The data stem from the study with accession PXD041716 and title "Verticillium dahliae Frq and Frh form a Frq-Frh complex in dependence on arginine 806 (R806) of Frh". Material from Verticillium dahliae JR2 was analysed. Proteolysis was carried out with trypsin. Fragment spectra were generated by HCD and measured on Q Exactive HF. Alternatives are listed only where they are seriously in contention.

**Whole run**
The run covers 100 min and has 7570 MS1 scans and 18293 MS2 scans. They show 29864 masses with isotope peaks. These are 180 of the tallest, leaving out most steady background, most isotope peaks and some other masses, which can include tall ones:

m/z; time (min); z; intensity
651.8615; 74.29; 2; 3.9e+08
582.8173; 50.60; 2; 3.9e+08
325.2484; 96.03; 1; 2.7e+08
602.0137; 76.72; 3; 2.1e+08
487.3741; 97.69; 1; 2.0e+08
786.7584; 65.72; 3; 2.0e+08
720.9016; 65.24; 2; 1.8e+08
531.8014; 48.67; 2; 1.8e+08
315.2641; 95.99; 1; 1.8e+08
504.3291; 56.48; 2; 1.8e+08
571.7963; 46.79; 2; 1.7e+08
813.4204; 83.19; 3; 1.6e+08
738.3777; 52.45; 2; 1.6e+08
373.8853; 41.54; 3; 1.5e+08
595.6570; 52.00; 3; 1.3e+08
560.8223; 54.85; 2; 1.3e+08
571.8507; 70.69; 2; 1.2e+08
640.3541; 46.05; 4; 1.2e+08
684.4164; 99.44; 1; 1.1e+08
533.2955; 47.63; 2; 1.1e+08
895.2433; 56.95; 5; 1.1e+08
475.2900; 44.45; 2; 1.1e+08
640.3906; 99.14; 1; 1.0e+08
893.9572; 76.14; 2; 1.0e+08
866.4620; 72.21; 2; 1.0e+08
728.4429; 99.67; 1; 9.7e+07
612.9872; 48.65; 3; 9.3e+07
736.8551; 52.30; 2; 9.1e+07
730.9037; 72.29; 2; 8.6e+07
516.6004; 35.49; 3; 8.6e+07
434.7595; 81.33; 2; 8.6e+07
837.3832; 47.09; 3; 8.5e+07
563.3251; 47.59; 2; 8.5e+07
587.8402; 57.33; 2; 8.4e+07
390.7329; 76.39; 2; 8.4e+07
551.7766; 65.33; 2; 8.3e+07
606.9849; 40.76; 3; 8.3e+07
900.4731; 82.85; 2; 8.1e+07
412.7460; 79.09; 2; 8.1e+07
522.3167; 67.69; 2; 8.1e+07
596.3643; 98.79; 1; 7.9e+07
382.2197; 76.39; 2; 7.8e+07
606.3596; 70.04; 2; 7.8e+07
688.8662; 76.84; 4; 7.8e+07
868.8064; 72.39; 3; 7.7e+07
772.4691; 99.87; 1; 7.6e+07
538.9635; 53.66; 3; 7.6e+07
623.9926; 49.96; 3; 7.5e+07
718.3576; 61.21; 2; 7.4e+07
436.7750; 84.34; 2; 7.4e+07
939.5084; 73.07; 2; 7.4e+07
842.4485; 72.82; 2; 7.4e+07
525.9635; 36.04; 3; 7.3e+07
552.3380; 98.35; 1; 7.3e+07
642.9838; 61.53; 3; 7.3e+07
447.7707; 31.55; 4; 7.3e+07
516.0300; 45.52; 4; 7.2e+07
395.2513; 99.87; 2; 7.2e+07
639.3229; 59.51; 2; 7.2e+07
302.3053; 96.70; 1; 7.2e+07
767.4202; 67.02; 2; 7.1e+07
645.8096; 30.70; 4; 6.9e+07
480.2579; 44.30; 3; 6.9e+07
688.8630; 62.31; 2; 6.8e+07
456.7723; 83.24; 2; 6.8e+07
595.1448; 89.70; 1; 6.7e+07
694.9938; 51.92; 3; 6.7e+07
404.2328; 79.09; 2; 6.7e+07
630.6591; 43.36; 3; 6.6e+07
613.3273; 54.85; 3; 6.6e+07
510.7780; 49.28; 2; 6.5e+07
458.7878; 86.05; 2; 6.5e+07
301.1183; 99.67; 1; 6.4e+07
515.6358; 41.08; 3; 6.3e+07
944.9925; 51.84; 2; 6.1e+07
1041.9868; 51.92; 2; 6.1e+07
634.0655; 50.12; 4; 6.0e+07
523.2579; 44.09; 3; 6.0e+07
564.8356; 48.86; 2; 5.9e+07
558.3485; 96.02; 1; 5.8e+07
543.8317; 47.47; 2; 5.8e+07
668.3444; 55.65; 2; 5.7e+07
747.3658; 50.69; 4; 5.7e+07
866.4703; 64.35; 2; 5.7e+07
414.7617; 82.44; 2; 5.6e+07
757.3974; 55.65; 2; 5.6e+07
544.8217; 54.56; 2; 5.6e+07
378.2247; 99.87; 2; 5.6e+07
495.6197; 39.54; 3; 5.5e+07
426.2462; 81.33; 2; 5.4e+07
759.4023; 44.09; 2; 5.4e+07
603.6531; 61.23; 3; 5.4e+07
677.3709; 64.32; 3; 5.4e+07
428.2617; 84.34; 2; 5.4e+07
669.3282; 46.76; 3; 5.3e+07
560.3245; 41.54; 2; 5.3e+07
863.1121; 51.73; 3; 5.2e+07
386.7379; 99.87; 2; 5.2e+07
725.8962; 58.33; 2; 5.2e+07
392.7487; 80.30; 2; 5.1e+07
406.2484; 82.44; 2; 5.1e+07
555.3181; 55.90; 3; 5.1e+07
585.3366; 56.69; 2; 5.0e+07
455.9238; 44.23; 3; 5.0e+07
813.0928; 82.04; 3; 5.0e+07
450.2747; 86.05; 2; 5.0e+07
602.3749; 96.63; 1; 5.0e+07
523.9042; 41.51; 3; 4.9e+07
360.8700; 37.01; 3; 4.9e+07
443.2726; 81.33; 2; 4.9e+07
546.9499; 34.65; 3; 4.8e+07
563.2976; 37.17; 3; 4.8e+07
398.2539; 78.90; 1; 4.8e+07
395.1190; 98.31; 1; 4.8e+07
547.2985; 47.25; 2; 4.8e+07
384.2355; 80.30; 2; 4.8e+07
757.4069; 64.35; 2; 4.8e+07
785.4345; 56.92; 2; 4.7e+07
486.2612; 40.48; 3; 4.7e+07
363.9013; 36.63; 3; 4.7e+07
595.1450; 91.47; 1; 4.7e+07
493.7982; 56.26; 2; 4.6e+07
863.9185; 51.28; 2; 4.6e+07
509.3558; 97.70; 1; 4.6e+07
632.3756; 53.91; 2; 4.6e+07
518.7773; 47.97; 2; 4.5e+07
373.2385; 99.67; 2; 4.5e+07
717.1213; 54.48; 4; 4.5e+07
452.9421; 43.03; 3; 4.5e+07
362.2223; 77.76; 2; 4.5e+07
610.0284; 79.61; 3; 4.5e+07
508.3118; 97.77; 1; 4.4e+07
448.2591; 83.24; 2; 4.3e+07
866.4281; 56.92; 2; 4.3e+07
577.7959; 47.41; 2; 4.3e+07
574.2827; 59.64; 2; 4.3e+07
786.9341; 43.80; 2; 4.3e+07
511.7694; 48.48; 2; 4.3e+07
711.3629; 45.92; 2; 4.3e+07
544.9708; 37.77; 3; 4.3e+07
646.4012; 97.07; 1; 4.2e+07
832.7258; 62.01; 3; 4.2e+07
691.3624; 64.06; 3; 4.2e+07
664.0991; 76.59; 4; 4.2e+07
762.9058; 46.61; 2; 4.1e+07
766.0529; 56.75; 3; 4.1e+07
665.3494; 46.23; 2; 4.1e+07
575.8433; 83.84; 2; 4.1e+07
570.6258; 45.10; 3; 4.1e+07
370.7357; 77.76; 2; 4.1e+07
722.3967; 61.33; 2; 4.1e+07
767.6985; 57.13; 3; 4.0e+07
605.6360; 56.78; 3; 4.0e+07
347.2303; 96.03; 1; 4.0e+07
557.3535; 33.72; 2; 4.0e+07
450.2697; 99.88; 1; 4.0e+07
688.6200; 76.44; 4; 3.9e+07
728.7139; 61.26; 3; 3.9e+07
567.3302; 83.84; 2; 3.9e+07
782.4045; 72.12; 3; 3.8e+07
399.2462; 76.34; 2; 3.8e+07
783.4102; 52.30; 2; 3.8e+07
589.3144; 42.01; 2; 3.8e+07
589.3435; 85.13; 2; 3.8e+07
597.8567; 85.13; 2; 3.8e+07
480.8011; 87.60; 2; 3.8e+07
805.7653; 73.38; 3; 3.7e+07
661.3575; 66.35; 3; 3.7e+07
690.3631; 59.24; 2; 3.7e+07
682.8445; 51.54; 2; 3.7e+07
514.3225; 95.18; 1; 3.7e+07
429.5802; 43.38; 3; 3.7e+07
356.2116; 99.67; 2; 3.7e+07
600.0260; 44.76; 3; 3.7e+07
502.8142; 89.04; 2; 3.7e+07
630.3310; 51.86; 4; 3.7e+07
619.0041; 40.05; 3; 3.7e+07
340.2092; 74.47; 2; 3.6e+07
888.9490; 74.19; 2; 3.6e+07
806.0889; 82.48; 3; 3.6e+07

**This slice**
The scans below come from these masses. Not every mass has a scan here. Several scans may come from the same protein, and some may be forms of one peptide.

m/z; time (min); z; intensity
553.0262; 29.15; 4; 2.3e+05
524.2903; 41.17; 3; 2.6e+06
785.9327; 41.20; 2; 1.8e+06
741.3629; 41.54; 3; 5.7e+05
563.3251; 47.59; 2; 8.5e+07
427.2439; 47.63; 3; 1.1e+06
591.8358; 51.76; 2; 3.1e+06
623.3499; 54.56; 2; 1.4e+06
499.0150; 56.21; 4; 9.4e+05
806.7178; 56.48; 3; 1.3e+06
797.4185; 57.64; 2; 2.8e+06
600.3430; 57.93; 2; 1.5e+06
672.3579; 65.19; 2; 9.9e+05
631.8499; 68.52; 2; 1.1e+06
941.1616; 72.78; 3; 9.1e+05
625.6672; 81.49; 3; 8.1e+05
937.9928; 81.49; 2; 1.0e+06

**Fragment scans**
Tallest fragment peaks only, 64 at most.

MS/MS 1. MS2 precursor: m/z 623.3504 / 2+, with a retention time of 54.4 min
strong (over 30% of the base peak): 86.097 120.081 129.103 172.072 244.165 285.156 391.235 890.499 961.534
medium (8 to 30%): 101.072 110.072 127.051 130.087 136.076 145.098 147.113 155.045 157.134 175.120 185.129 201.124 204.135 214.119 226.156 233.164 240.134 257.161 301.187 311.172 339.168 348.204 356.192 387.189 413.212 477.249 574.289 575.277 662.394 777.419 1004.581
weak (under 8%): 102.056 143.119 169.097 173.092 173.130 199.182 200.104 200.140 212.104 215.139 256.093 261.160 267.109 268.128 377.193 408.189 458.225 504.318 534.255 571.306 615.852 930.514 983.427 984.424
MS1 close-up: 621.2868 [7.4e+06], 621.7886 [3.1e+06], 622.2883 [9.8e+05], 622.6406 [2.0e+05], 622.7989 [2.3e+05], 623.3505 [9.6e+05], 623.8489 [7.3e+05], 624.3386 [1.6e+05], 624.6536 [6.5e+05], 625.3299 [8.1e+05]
Match: GNIALDSAIFPK
Confidence: 99%
Peak assignments: 86.10 is L/I immonium, 120.08 is F immonium, 129.10 is y1-H2O, 130.09 is y1-NH3, 147.11 is y1, 155.05 is b2-NH3, 157.13 is IA-CO internal, 172.07 is b2, 185.13 is IA internal, 226.16 is y2-H2O, 233.16 is IF-CO internal, 244.17 is y2, 257.16 is a3, 261.16 is IF internal, 268.13 is b3-NH3, 285.16 is b3, 339.17 is b4-NH3, 356.19 is b4, 387.19 is ALDS internal, 391.24 is y3, 504.32 is y4, 662.39 is y6, 777.42 is y7, 890.50 is y8, 961.53 is y9

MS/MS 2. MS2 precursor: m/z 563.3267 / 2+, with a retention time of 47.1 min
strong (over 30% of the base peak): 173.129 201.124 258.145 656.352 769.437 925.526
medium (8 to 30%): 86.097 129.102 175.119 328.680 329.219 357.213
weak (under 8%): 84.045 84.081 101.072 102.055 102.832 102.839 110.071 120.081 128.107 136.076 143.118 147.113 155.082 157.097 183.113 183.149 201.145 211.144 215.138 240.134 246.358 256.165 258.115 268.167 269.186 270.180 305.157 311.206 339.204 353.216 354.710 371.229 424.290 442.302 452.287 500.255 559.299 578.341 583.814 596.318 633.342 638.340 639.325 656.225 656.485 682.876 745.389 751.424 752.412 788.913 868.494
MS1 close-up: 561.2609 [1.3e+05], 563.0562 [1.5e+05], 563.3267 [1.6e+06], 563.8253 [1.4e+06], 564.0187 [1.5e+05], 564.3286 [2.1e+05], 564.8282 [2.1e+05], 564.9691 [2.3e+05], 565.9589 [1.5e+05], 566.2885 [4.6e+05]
Match: TVGVLPPTWR
Confidence: 99%
Peak assignments: 86.10 is L/I immonium, 129.10 is VG-CO internal, 157.10 is VG internal, 173.13 is a2, 175.12 is y1, 183.11 is b2-H2O, 183.15 is LP-CO internal, 201.12 is b2, 211.14 is LP internal, 240.13 is b3-H2O, 256.17 is VGV internal, 258.15 is b3, 270.18 is GVL internal, 328.68 is y5^2, 329.22 is a4, 339.20 is b4-H2O, 357.21 is b4, 452.29 is b5-H2O, 559.30 is y4, 638.34 is y5-H2O, 639.33 is y5-NH3, 656.35 is y5, 751.42 is y6-H2O, 752.41 is y6-NH3, 769.44 is y6, 925.53 is y8

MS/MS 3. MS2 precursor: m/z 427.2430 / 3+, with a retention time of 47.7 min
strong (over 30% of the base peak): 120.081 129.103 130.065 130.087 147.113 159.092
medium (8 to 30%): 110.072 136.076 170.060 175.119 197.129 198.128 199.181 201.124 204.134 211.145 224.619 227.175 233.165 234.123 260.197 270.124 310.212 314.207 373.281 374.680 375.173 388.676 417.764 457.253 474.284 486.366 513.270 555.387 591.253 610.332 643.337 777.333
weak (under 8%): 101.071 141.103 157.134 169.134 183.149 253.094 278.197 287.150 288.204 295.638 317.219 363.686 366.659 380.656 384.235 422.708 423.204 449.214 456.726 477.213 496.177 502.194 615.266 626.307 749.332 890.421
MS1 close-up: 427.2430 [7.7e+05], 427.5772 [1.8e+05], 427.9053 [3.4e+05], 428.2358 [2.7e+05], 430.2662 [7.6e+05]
Match: QLDHNWLLLK
Confidence: 90%
Peak assignments: 101.07 is a1, 110.07 is H immonium, 129.10 is y1-H2O, 130.09 is y1-NH3, 147.11 is y1, 159.09 is W immonium, 260.20 is y2, 295.64 is b5-H2O^2, 373.28 is y3, 388.68 is b6-H2O^2, 477.21 is b4-NH3, 486.37 is y4, 591.25 is b5-NH3, 777.33 is b6-NH3, 890.42 is b7-NH3

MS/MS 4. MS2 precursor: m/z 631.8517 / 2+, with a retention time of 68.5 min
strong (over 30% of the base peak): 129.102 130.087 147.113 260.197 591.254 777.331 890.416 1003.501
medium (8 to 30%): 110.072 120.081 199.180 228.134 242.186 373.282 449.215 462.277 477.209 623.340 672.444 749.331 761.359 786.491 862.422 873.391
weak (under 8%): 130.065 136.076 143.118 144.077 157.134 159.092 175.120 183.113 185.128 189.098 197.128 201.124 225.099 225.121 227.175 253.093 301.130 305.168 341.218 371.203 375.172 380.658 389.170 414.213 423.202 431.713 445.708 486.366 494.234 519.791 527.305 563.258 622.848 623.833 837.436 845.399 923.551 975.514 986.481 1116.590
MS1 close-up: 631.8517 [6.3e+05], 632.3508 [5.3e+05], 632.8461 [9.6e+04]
Compared with scan 3, the neutral mass is about 17.02 Da lighter. Shared peaks include scan 3's y1, y2, y3 and y4.
Match: (pyro)-QLDHNWLLLK
Confidence: 99%
Peak assignments: 110.07 is H immonium, 129.10 is y1-H2O, 130.09 is y1-NH3, 147.11 is y1, 159.09 is W immonium, 197.13 is a2, 199.18 is LL-CO internal, 225.10 is DH-CO internal, 225.12 is b2, 227.18 is LL internal, 242.19 is y2-H2O, 253.09 is DH internal, 260.20 is y2, 301.13 is NW internal, 373.28 is y3, 380.66 is b6-NH3^2, 389.17 is b6^2, 414.21 is NWL internal, 445.71 is b7^2, 449.22 is a4, 462.28 is y7^2, 477.21 is b4, 486.37 is y4, 519.79 is y8^2, 563.26 is a5, 591.25 is b5, 622.85 is prec-H2O^2, 623.34 is prec-NH3^2, 672.44 is y5, 777.33 is b6, 786.49 is y6, 862.42 is a7, 873.39 is b7-NH3, 890.42 is b7, 923.55 is y7, 986.48 is b8-NH3, 1003.50 is b8, 1116.59 is b9

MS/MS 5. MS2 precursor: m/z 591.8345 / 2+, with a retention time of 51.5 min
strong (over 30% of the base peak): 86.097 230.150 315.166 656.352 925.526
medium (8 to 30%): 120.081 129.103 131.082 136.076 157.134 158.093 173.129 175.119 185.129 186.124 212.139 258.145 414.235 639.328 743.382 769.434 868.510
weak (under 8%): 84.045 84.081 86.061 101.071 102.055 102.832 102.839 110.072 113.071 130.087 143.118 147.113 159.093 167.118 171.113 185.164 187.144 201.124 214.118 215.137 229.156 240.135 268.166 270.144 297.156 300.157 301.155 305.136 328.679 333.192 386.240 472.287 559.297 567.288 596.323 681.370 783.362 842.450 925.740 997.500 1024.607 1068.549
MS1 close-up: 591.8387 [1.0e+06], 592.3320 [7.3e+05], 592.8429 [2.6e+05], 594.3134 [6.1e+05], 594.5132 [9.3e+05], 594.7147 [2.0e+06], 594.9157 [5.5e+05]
Against scan 2, the neutral mass is about 57.02 Da heavier. Shared peaks include that scan's y1, y4, y5, y5^2, y6 and y8. Shifted by that mass: scan 2's b2 to 258.15, b3 to 315.17, b4 to 414.24.
Match: (cam)-TVGVLPPTWR
Confidence: 60%
Alternatives: something else, probability 40%
Peak assignments: 86.10 is L/I immonium, 131.08 is a1, 158.09 is y1-NH3, 159.09 is W immonium, 175.12 is y1, 230.15 is a2, 240.14 is b2-H2O, 258.15 is b2, 297.16 is b3-H2O, 315.17 is b3, 328.68 is y5^2, 386.24 is a4, 414.24 is b4, 559.30 is y4, 639.33 is y5-NH3, 656.35 is y5, 769.43 is y6, 868.51 is y7, 925.53 is y8

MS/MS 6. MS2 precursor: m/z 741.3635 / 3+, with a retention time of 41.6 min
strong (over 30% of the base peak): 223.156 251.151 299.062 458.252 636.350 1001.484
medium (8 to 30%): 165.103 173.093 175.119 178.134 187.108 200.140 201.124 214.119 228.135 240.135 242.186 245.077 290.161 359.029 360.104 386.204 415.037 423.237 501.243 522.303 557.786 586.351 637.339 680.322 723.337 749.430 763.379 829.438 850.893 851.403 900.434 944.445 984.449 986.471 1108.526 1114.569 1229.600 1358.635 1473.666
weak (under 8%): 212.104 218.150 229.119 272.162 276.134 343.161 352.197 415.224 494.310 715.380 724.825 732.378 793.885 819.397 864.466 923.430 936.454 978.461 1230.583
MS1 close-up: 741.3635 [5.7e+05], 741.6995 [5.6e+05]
Match: HITAVNIDEDLGDNEKPWR
Confidence: 99%
Peak assignments: 173.09 is TA internal, 175.12 is y1, 200.14 is NI-CO internal, 201.12 is ID-CO internal, 214.12 is VN internal, 223.16 is a2, 228.14 is NI internal, 229.12 is ID internal, 245.08 is DE internal, 251.15 is b2, 272.16 is TAV internal, 343.16 is NID internal, 352.20 is b3, 360.10 is DED internal, 386.20 is TAVN internal, 415.22 is y6^2, 423.24 is b4, 458.25 is y3, 494.31 is a5, 501.24 is y8^2, 522.30 is b5, 557.79 is y9^2, 586.35 is y4, 636.35 is b6, 715.38 is y5, 749.43 is b7, 793.89 is y13^2, 829.44 is y6, 850.89 is y14^2, 864.47 is b8, 900.43 is y15^2, 944.45 is y7, 984.45 is y8-NH3, 986.47 is y17^2, 1001.48 is y8, 1108.53 is b10, 1114.57 is y9, 1229.60 is y10, 1358.64 is y11, 1473.67 is y12

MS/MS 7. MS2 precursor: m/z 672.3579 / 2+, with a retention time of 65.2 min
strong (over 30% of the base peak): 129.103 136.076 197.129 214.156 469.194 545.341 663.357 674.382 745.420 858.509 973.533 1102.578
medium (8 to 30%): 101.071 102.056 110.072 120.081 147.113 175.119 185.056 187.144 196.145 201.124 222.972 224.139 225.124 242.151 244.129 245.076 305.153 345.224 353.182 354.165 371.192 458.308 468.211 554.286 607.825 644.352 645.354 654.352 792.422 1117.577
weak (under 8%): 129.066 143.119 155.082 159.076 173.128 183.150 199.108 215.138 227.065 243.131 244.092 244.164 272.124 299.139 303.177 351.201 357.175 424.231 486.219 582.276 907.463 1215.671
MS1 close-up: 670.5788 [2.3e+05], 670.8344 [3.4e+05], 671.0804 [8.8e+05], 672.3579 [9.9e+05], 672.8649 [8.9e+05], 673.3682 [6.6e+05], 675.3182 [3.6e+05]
Match: QLEDIAESLGLR
Confidence: 90%
Peak assignments: 101.07 is a1, 102.06 is E immonium, 173.13 is SL-CO internal, 175.12 is y1, 201.12 is SL internal, 214.16 is a2, 224.14 is b2-H2O, 225.12 is b2-NH3, 227.07 is ED-H2O internal, 242.15 is b2, 245.08 is ED internal, 345.22 is y3, 353.18 is b3-H2O, 354.17 is b3-NH3, 371.19 is b3, 458.31 is y4, 468.21 is b4-H2O, 469.19 is b4-NH3, 486.22 is b4, 545.34 is y5, 582.28 is b5-NH3, 663.36 is prec-H2O^2, 674.38 is y6, 745.42 is y7, 858.51 is y8, 973.53 is y9, 1102.58 is y10, 1215.67 is y11

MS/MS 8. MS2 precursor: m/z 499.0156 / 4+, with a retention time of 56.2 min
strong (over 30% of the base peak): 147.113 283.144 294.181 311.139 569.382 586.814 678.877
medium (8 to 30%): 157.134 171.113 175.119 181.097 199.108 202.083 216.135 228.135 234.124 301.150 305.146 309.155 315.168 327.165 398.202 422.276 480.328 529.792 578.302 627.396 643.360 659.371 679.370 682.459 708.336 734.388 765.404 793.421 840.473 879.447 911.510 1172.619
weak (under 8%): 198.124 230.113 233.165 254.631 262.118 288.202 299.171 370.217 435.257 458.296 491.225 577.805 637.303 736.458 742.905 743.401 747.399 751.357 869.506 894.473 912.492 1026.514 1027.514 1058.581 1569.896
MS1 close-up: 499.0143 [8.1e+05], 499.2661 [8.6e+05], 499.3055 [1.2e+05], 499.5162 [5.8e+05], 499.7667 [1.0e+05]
Match: YFPTQALNFAFRDKFK
Confidence: 99%
Peak assignments: 147.11 is y1, 171.11 is PT-CO internal, 181.10 is PT-H2O internal, 199.11 is PT internal, 228.14 is LN internal, 230.11 is TQ internal, 234.12 is NF-CO internal, 262.12 is NF internal, 283.14 is a2, 294.18 is y2, 299.17 is ALN internal, 301.15 is TQA internal, 309.16 is PTQ-H2O internal, 311.14 is b2, 327.17 is PTQ internal, 398.20 is PTQA internal, 422.28 is y3, 491.23 is b4-H2O, 529.79 is y8^2, 577.81 is y9-H2O^2, 578.30 is y9-NH3^2, 586.81 is y9^2, 637.30 is b5, 643.36 is y10^2, 678.88 is y11^2, 708.34 is b6, 734.39 is y12-NH3^2, 742.91 is y12^2, 743.40 is y12^2 isotope, 793.42 is y13^2, 840.47 is y6, 894.47 is y7-NH3, 911.51 is y7, 1058.58 is y8, 1172.62 is y9

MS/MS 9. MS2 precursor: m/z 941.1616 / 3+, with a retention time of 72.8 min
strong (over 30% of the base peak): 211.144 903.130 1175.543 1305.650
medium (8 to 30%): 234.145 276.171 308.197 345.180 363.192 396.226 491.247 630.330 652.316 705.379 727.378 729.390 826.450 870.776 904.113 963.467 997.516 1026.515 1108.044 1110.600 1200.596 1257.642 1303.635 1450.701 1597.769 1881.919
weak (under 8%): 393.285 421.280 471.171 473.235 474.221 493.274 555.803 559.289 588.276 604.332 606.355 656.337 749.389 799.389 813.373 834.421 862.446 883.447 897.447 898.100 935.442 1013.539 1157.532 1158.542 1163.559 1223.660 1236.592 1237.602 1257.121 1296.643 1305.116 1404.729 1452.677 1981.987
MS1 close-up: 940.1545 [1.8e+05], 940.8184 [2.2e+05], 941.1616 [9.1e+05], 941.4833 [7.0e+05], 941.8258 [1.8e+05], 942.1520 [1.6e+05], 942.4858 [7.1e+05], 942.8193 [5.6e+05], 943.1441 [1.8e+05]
Match: LPPLGQYAVGNLFFKPDEETLQESK at M+1
Confidence: 99%
Peak assignments: 211.14 is b2, 234.15 is y2, 276.17 is FK internal, 308.20 is b3, 345.18 is y3-H2O, 363.19 is y3, 393.29 is a4, 396.23 is PLGQ internal, 421.28 is b4, 471.17 is PDEE internal, 473.24 is y4-H2O, 474.22 is y4-NH3, 491.25 is y4, 493.27 is PPLGQ internal, 559.29 is PLGQY internal, 588.28 is y10^2, 604.33 is y5, 606.36 is b6, 652.32 is y11^2, 656.34 is PPLGQY internal, 705.38 is y6, 799.39 is y13^2, 834.42 is y7, 870.78 is y23^3, 903.13 is y24^3, 963.47 is y8, 1026.52 is y18^2, 1108.04 is y19^2, 1110.60 is b11, 1157.53 is y10-H2O, 1158.54 is y10-H2O isotope, 1163.56 is y20-NH3^2, 1175.54 is y10, 1200.60 is y21^2, 1223.66 is b12, 1257.12 is y22^2, 1296.64 is y23-H2O^2, 1303.64 is y11, 1305.65 is y23^2, 1450.70 is y12, 1597.77 is y13, 1881.92 is y16

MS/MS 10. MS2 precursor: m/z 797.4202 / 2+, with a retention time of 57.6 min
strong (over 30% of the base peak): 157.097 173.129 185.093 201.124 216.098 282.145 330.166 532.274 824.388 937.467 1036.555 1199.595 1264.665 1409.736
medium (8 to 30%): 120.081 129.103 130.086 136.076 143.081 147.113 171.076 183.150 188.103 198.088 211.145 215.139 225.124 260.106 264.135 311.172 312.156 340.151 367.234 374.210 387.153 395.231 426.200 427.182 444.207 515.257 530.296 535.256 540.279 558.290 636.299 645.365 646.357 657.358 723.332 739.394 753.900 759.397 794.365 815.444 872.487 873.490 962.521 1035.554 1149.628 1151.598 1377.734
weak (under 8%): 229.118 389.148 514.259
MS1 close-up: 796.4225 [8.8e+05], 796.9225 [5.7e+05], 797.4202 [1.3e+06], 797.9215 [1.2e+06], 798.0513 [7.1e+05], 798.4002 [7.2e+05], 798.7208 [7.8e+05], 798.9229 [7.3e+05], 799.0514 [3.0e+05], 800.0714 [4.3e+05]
Match: SIELDPSLTQSYIK
Confidence: 99%
Peak assignments: 129.10 is y1-H2O, 130.09 is y1-NH3, 136.08 is Y immonium, 147.11 is y1, 173.13 is a2, 201.12 is b2, 312.16 is b3-H2O, 330.17 is b3, 739.39 is y6, 753.90 is y13^2, 1036.56 is y9, 1151.60 is y10, 1264.67 is y11

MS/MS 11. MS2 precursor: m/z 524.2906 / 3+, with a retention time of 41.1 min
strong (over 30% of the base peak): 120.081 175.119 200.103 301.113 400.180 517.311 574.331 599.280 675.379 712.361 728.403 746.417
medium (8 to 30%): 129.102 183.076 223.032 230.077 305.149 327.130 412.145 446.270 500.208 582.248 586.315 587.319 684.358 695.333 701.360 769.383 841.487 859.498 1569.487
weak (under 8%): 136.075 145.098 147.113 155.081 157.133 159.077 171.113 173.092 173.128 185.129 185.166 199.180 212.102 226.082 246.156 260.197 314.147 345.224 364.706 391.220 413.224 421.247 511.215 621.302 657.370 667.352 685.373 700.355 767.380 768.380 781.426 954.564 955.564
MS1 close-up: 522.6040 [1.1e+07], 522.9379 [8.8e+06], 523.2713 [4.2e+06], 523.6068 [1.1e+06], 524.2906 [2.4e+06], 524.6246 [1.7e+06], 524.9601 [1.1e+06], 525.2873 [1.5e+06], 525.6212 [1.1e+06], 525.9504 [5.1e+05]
Match: AQNDAVIIATGATVAR
Confidence: 99%
Peak assignments: 145.10 is AT-CO internal, 155.08 is AT-H2O internal, 157.13 is IA-CO internal, 159.08 is TG internal, 171.11 is AV internal, 173.09 is AT internal, 175.12 is y1, 183.08 is b2-NH3, 185.13 is IA internal, 200.10 is b2, 230.08 is ND internal, 246.16 is y2, 301.11 is NDA internal, 314.15 is b3, 345.22 is y3, 364.71 is y8-H2O^2, 400.18 is NDAV internal, 412.15 is b4-NH3, 421.25 is y9-H2O^2, 446.27 is y4, 500.21 is b5, 517.31 is y5, 574.33 is y6, 582.25 is b6-NH3, 599.28 is b6, 657.37 is y7-H2O, 675.38 is y7, 695.33 is b7-NH3, 712.36 is b7, 728.40 is y8-H2O, 746.42 is y8, 841.49 is y9-H2O, 859.50 is y9, 954.56 is y10-H2O, 955.56 is y10-NH3

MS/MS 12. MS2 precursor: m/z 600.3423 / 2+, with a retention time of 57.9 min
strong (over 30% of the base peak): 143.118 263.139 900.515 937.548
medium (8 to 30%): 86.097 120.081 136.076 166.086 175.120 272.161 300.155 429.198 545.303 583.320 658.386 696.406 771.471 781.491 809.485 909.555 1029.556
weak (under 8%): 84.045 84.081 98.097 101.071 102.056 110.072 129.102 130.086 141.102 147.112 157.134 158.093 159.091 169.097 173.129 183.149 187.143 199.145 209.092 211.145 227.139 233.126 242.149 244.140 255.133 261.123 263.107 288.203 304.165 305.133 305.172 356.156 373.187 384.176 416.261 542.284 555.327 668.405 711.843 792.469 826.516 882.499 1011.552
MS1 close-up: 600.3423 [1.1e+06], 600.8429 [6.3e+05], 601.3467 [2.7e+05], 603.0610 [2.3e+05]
Match: SREPIILQPF
Confidence: 99%
Peak assignments: 84.05 is E-H2O immonium, 86.10 is L/I immonium, 101.07 is Q immonium, 102.06 is E immonium, 120.08 is F immonium, 166.09 is y1, 244.14 is b2, 263.14 is y2, 356.16 is b3-NH3, 373.19 is b3, 555.33 is a5, 583.32 is b5, 668.41 is a6, 696.41 is b6, 781.49 is a7, 792.47 is b7-NH3, 809.49 is b7, 909.56 is a8, 937.55 is b8

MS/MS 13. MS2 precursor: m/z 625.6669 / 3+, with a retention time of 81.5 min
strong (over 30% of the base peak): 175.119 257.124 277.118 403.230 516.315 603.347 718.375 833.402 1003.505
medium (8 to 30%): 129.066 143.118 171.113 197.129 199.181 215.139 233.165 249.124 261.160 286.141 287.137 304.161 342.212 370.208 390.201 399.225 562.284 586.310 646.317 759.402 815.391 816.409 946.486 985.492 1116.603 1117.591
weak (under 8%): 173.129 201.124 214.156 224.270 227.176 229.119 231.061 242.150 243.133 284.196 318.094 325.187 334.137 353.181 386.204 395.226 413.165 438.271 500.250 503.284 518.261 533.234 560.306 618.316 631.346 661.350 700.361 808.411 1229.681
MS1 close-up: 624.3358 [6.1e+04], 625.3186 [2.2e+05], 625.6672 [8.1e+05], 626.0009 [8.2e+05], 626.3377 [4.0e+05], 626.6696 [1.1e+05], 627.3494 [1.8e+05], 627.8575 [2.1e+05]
Match: GAQIFEILGLDDSIVER
Confidence: 99%
Peak assignments: 129.07 is b2, 143.12 is LG-CO internal, 171.11 is LG internal, 173.13 is SI-CO internal, 175.12 is y1, 199.18 is IL-CO internal, 201.12 is SI internal, 214.16 is QI-CO internal, 215.14 is EI-CO internal, 227.18 is IL internal, 229.12 is LD internal, 231.06 is DD internal, 233.17 is IF-CO internal, 242.15 is QI internal, 243.13 is EI internal, 249.12 is FE-CO internal, 257.12 is b3, 261.16 is IF internal, 277.12 is FE internal, 284.20 is ILG internal, 286.14 is GLD internal, 287.14 is y2-NH3, 304.16 is y2, 318.09 is DDS internal, 342.21 is a4, 353.18 is b4-NH3, 370.21 is b4, 386.20 is y3-NH3, 390.20 is IFE internal, 399.23 is LGLD internal, 403.23 is y3, 500.25 is b5-NH3, 503.28 is IFEI internal, 516.32 is y4, 518.26 is QIFE internal, 603.35 is y5, 646.32 is b6, 700.36 is y6-H2O, 718.38 is y6, 759.40 is b7, 815.39 is y7-H2O, 833.40 is y7, 946.49 is y8, 985.49 is y9-H2O, 1003.51 is y9, 1229.68 is y11

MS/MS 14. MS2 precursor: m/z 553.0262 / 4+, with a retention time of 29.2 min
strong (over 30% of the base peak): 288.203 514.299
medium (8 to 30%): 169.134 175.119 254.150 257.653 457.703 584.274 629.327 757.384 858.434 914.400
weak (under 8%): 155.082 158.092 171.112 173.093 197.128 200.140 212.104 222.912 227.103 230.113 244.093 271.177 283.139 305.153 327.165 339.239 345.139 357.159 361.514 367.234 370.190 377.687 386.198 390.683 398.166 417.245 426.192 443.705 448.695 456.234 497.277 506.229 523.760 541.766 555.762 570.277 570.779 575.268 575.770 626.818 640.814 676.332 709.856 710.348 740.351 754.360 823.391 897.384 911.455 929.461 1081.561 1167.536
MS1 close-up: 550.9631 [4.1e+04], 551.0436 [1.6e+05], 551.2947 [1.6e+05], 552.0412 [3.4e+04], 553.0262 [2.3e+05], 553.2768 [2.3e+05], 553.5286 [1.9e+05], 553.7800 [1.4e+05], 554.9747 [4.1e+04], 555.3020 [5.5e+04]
Match: KC(cam)HLNTC(cam)PVGIATQDPELR
Confidence: 99%
Peak assignments: 155.08 is AT-H2O internal, 158.09 is y1-NH3, 169.13 is PV-CO internal, 171.11 is GI internal, 173.09 is AT internal, 175.12 is y1, 197.13 is PV internal, 212.10 is TQ-H2O internal, 227.10 is PE internal, 230.11 is TQ internal, 244.09 is QD internal, 254.15 is PVG internal, 257.65 is y4^2, 271.18 is y2-NH3, 288.20 is y2, 327.17 is b5^2, 345.14 is TQD internal, 357.16 is C(cam)PV internal, 367.23 is PVGI internal, 370.19 is y6-H2O^2, 377.69 is b6^2, 417.25 is y3, 426.19 is b3, 448.70 is b7-H2O^2, 456.23 is y8-H2O^2, 457.70 is b7^2, 497.28 is y4-NH3, 506.23 is b8^2, 514.30 is y4, 555.76 is b9^2, 575.27 is b10-H2O^2, 575.77 is b10-H2O^2 isotope, 584.27 is b10^2, 629.33 is y5, 640.81 is b11^2, 676.33 is b12^2, 740.35 is y6-NH3, 754.36 is b6, 757.38 is y6, 858.43 is y7, 911.46 is y8-H2O, 914.40 is b7, 929.46 is y8, 1081.56 is y10-H2O, 1167.54 is b10

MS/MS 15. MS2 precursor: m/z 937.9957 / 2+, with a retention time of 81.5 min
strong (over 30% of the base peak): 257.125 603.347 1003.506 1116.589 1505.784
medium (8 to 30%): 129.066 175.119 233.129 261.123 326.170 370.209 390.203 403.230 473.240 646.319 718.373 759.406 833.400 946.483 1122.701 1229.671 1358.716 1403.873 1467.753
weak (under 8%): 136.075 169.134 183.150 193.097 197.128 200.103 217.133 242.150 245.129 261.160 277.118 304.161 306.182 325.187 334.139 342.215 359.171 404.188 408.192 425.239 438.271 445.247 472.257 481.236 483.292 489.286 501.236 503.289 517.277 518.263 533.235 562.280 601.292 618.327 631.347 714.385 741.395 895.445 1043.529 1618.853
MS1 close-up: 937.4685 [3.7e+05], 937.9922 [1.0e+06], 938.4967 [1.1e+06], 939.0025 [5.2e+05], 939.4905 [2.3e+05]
Same neutral mass as scan 13, in a different charge state and at about the same time. Shared peaks include that scan's y2, y3, y5, y6, y7, y8, y9 and y11.
Match: GAQIFEILGLDDSIVER
Confidence: 99%
Peak assignments: 129.07 is b2, 175.12 is y1, 200.10 is AQ internal, 242.15 is QI internal, 257.13 is b3, 261.16 is IF internal, 277.12 is FE internal, 304.16 is y2, 342.22 is a4, 370.21 is b4, 390.20 is IFE internal, 403.23 is y3, 503.29 is IFEI internal, 517.28 is b5, 518.26 is QIFE internal, 603.35 is y5, 618.33 is a6, 646.32 is b6, 718.37 is y6, 741.40 is b7-H2O, 759.41 is b7, 833.40 is y7, 946.48 is y8, 1003.51 is y9, 1116.59 is y10, 1229.67 is y11, 1358.72 is y12, 1505.78 is y13

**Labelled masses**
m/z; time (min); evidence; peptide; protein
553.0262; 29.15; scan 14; KC(cam)HLNTC(cam)PVGIATQDPELR; Glutamate synthase [NADH] (A0A444S7W0)
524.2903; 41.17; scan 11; AQNDAVIIATGATVAR; Glutamate synthase [NADH] (A0A444S7W0)
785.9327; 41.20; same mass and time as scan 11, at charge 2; AQNDAVIIATGATVAR; Glutamate synthase [NADH] (A0A444S7W0)
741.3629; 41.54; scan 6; HITAVNIDEDLGDNEKPWR; Pre-mRNA polyadenylation factor Fip1 domain-containing protein (A0A2J8C2S8)
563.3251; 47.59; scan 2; TVGVLPPTWR; Small ribosomal subunit protein uS15 N-terminal domain-containing protein (A0A2J8EFI2)
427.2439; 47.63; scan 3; QLDHNWLLLK; Probable Xaa-Pro aminopeptidase P (A0AA44WRQ0)
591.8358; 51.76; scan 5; (cam)-TVGVLPPTWR (uncertain); Small ribosomal subunit protein uS15 N-terminal domain-containing protein (A0A2J8EFI2), if the peptide is right
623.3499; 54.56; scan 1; GNIALDSAIFPK; Probable Xaa-Pro aminopeptidase P (A0AA44WRQ0)
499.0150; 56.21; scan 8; YFPTQALNFAFRDKFK; ADP/ATP translocase (A0A2J8CXR0)
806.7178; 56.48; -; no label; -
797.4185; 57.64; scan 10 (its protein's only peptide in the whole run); SIELDPSLTQSYIK; Mitochondrial proteins import receptor (A0AA44WMT5) (rests on one peptide)
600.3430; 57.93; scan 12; SREPIILQPF; Glutamate synthase [NADH] (A0A444S7W0)
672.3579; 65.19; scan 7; QLEDIAESLGLR; Glutamate synthase [NADH] (A0A444S7W0)
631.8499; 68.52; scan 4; (pyro)-QLDHNWLLLK; Probable Xaa-Pro aminopeptidase P (A0AA44WRQ0)
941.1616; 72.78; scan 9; LPPLGQYAVGNLFFKPDEETLQESK at M+1; Glutamate synthase [NADH] (A0A444S7W0)
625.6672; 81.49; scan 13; GAQIFEILGLDDSIVER; Glutamate synthase [NADH] (A0A444S7W0)
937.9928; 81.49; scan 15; GAQIFEILGLDDSIVER; Glutamate synthase [NADH] (A0A444S7W0)

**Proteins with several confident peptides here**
- Scans 1, 3 and 4: 2 peptides of Probable Xaa-Pro aminopeptidase P (BJF96_g1071, A0AA44WRQ0). These scans cover residues 80-89 and 444-455 of its 612 residues.
- Scans 7, 9, 11, 12, 13, 14 and 15: 6 peptides of Glutamate synthase [NADH] (VDGE_06784, A0A444S7W0). These scans cover residues 120-144, 146-157, 177-186, 797-813, 1189-1207 and 1836-1851 of its 2118 residues.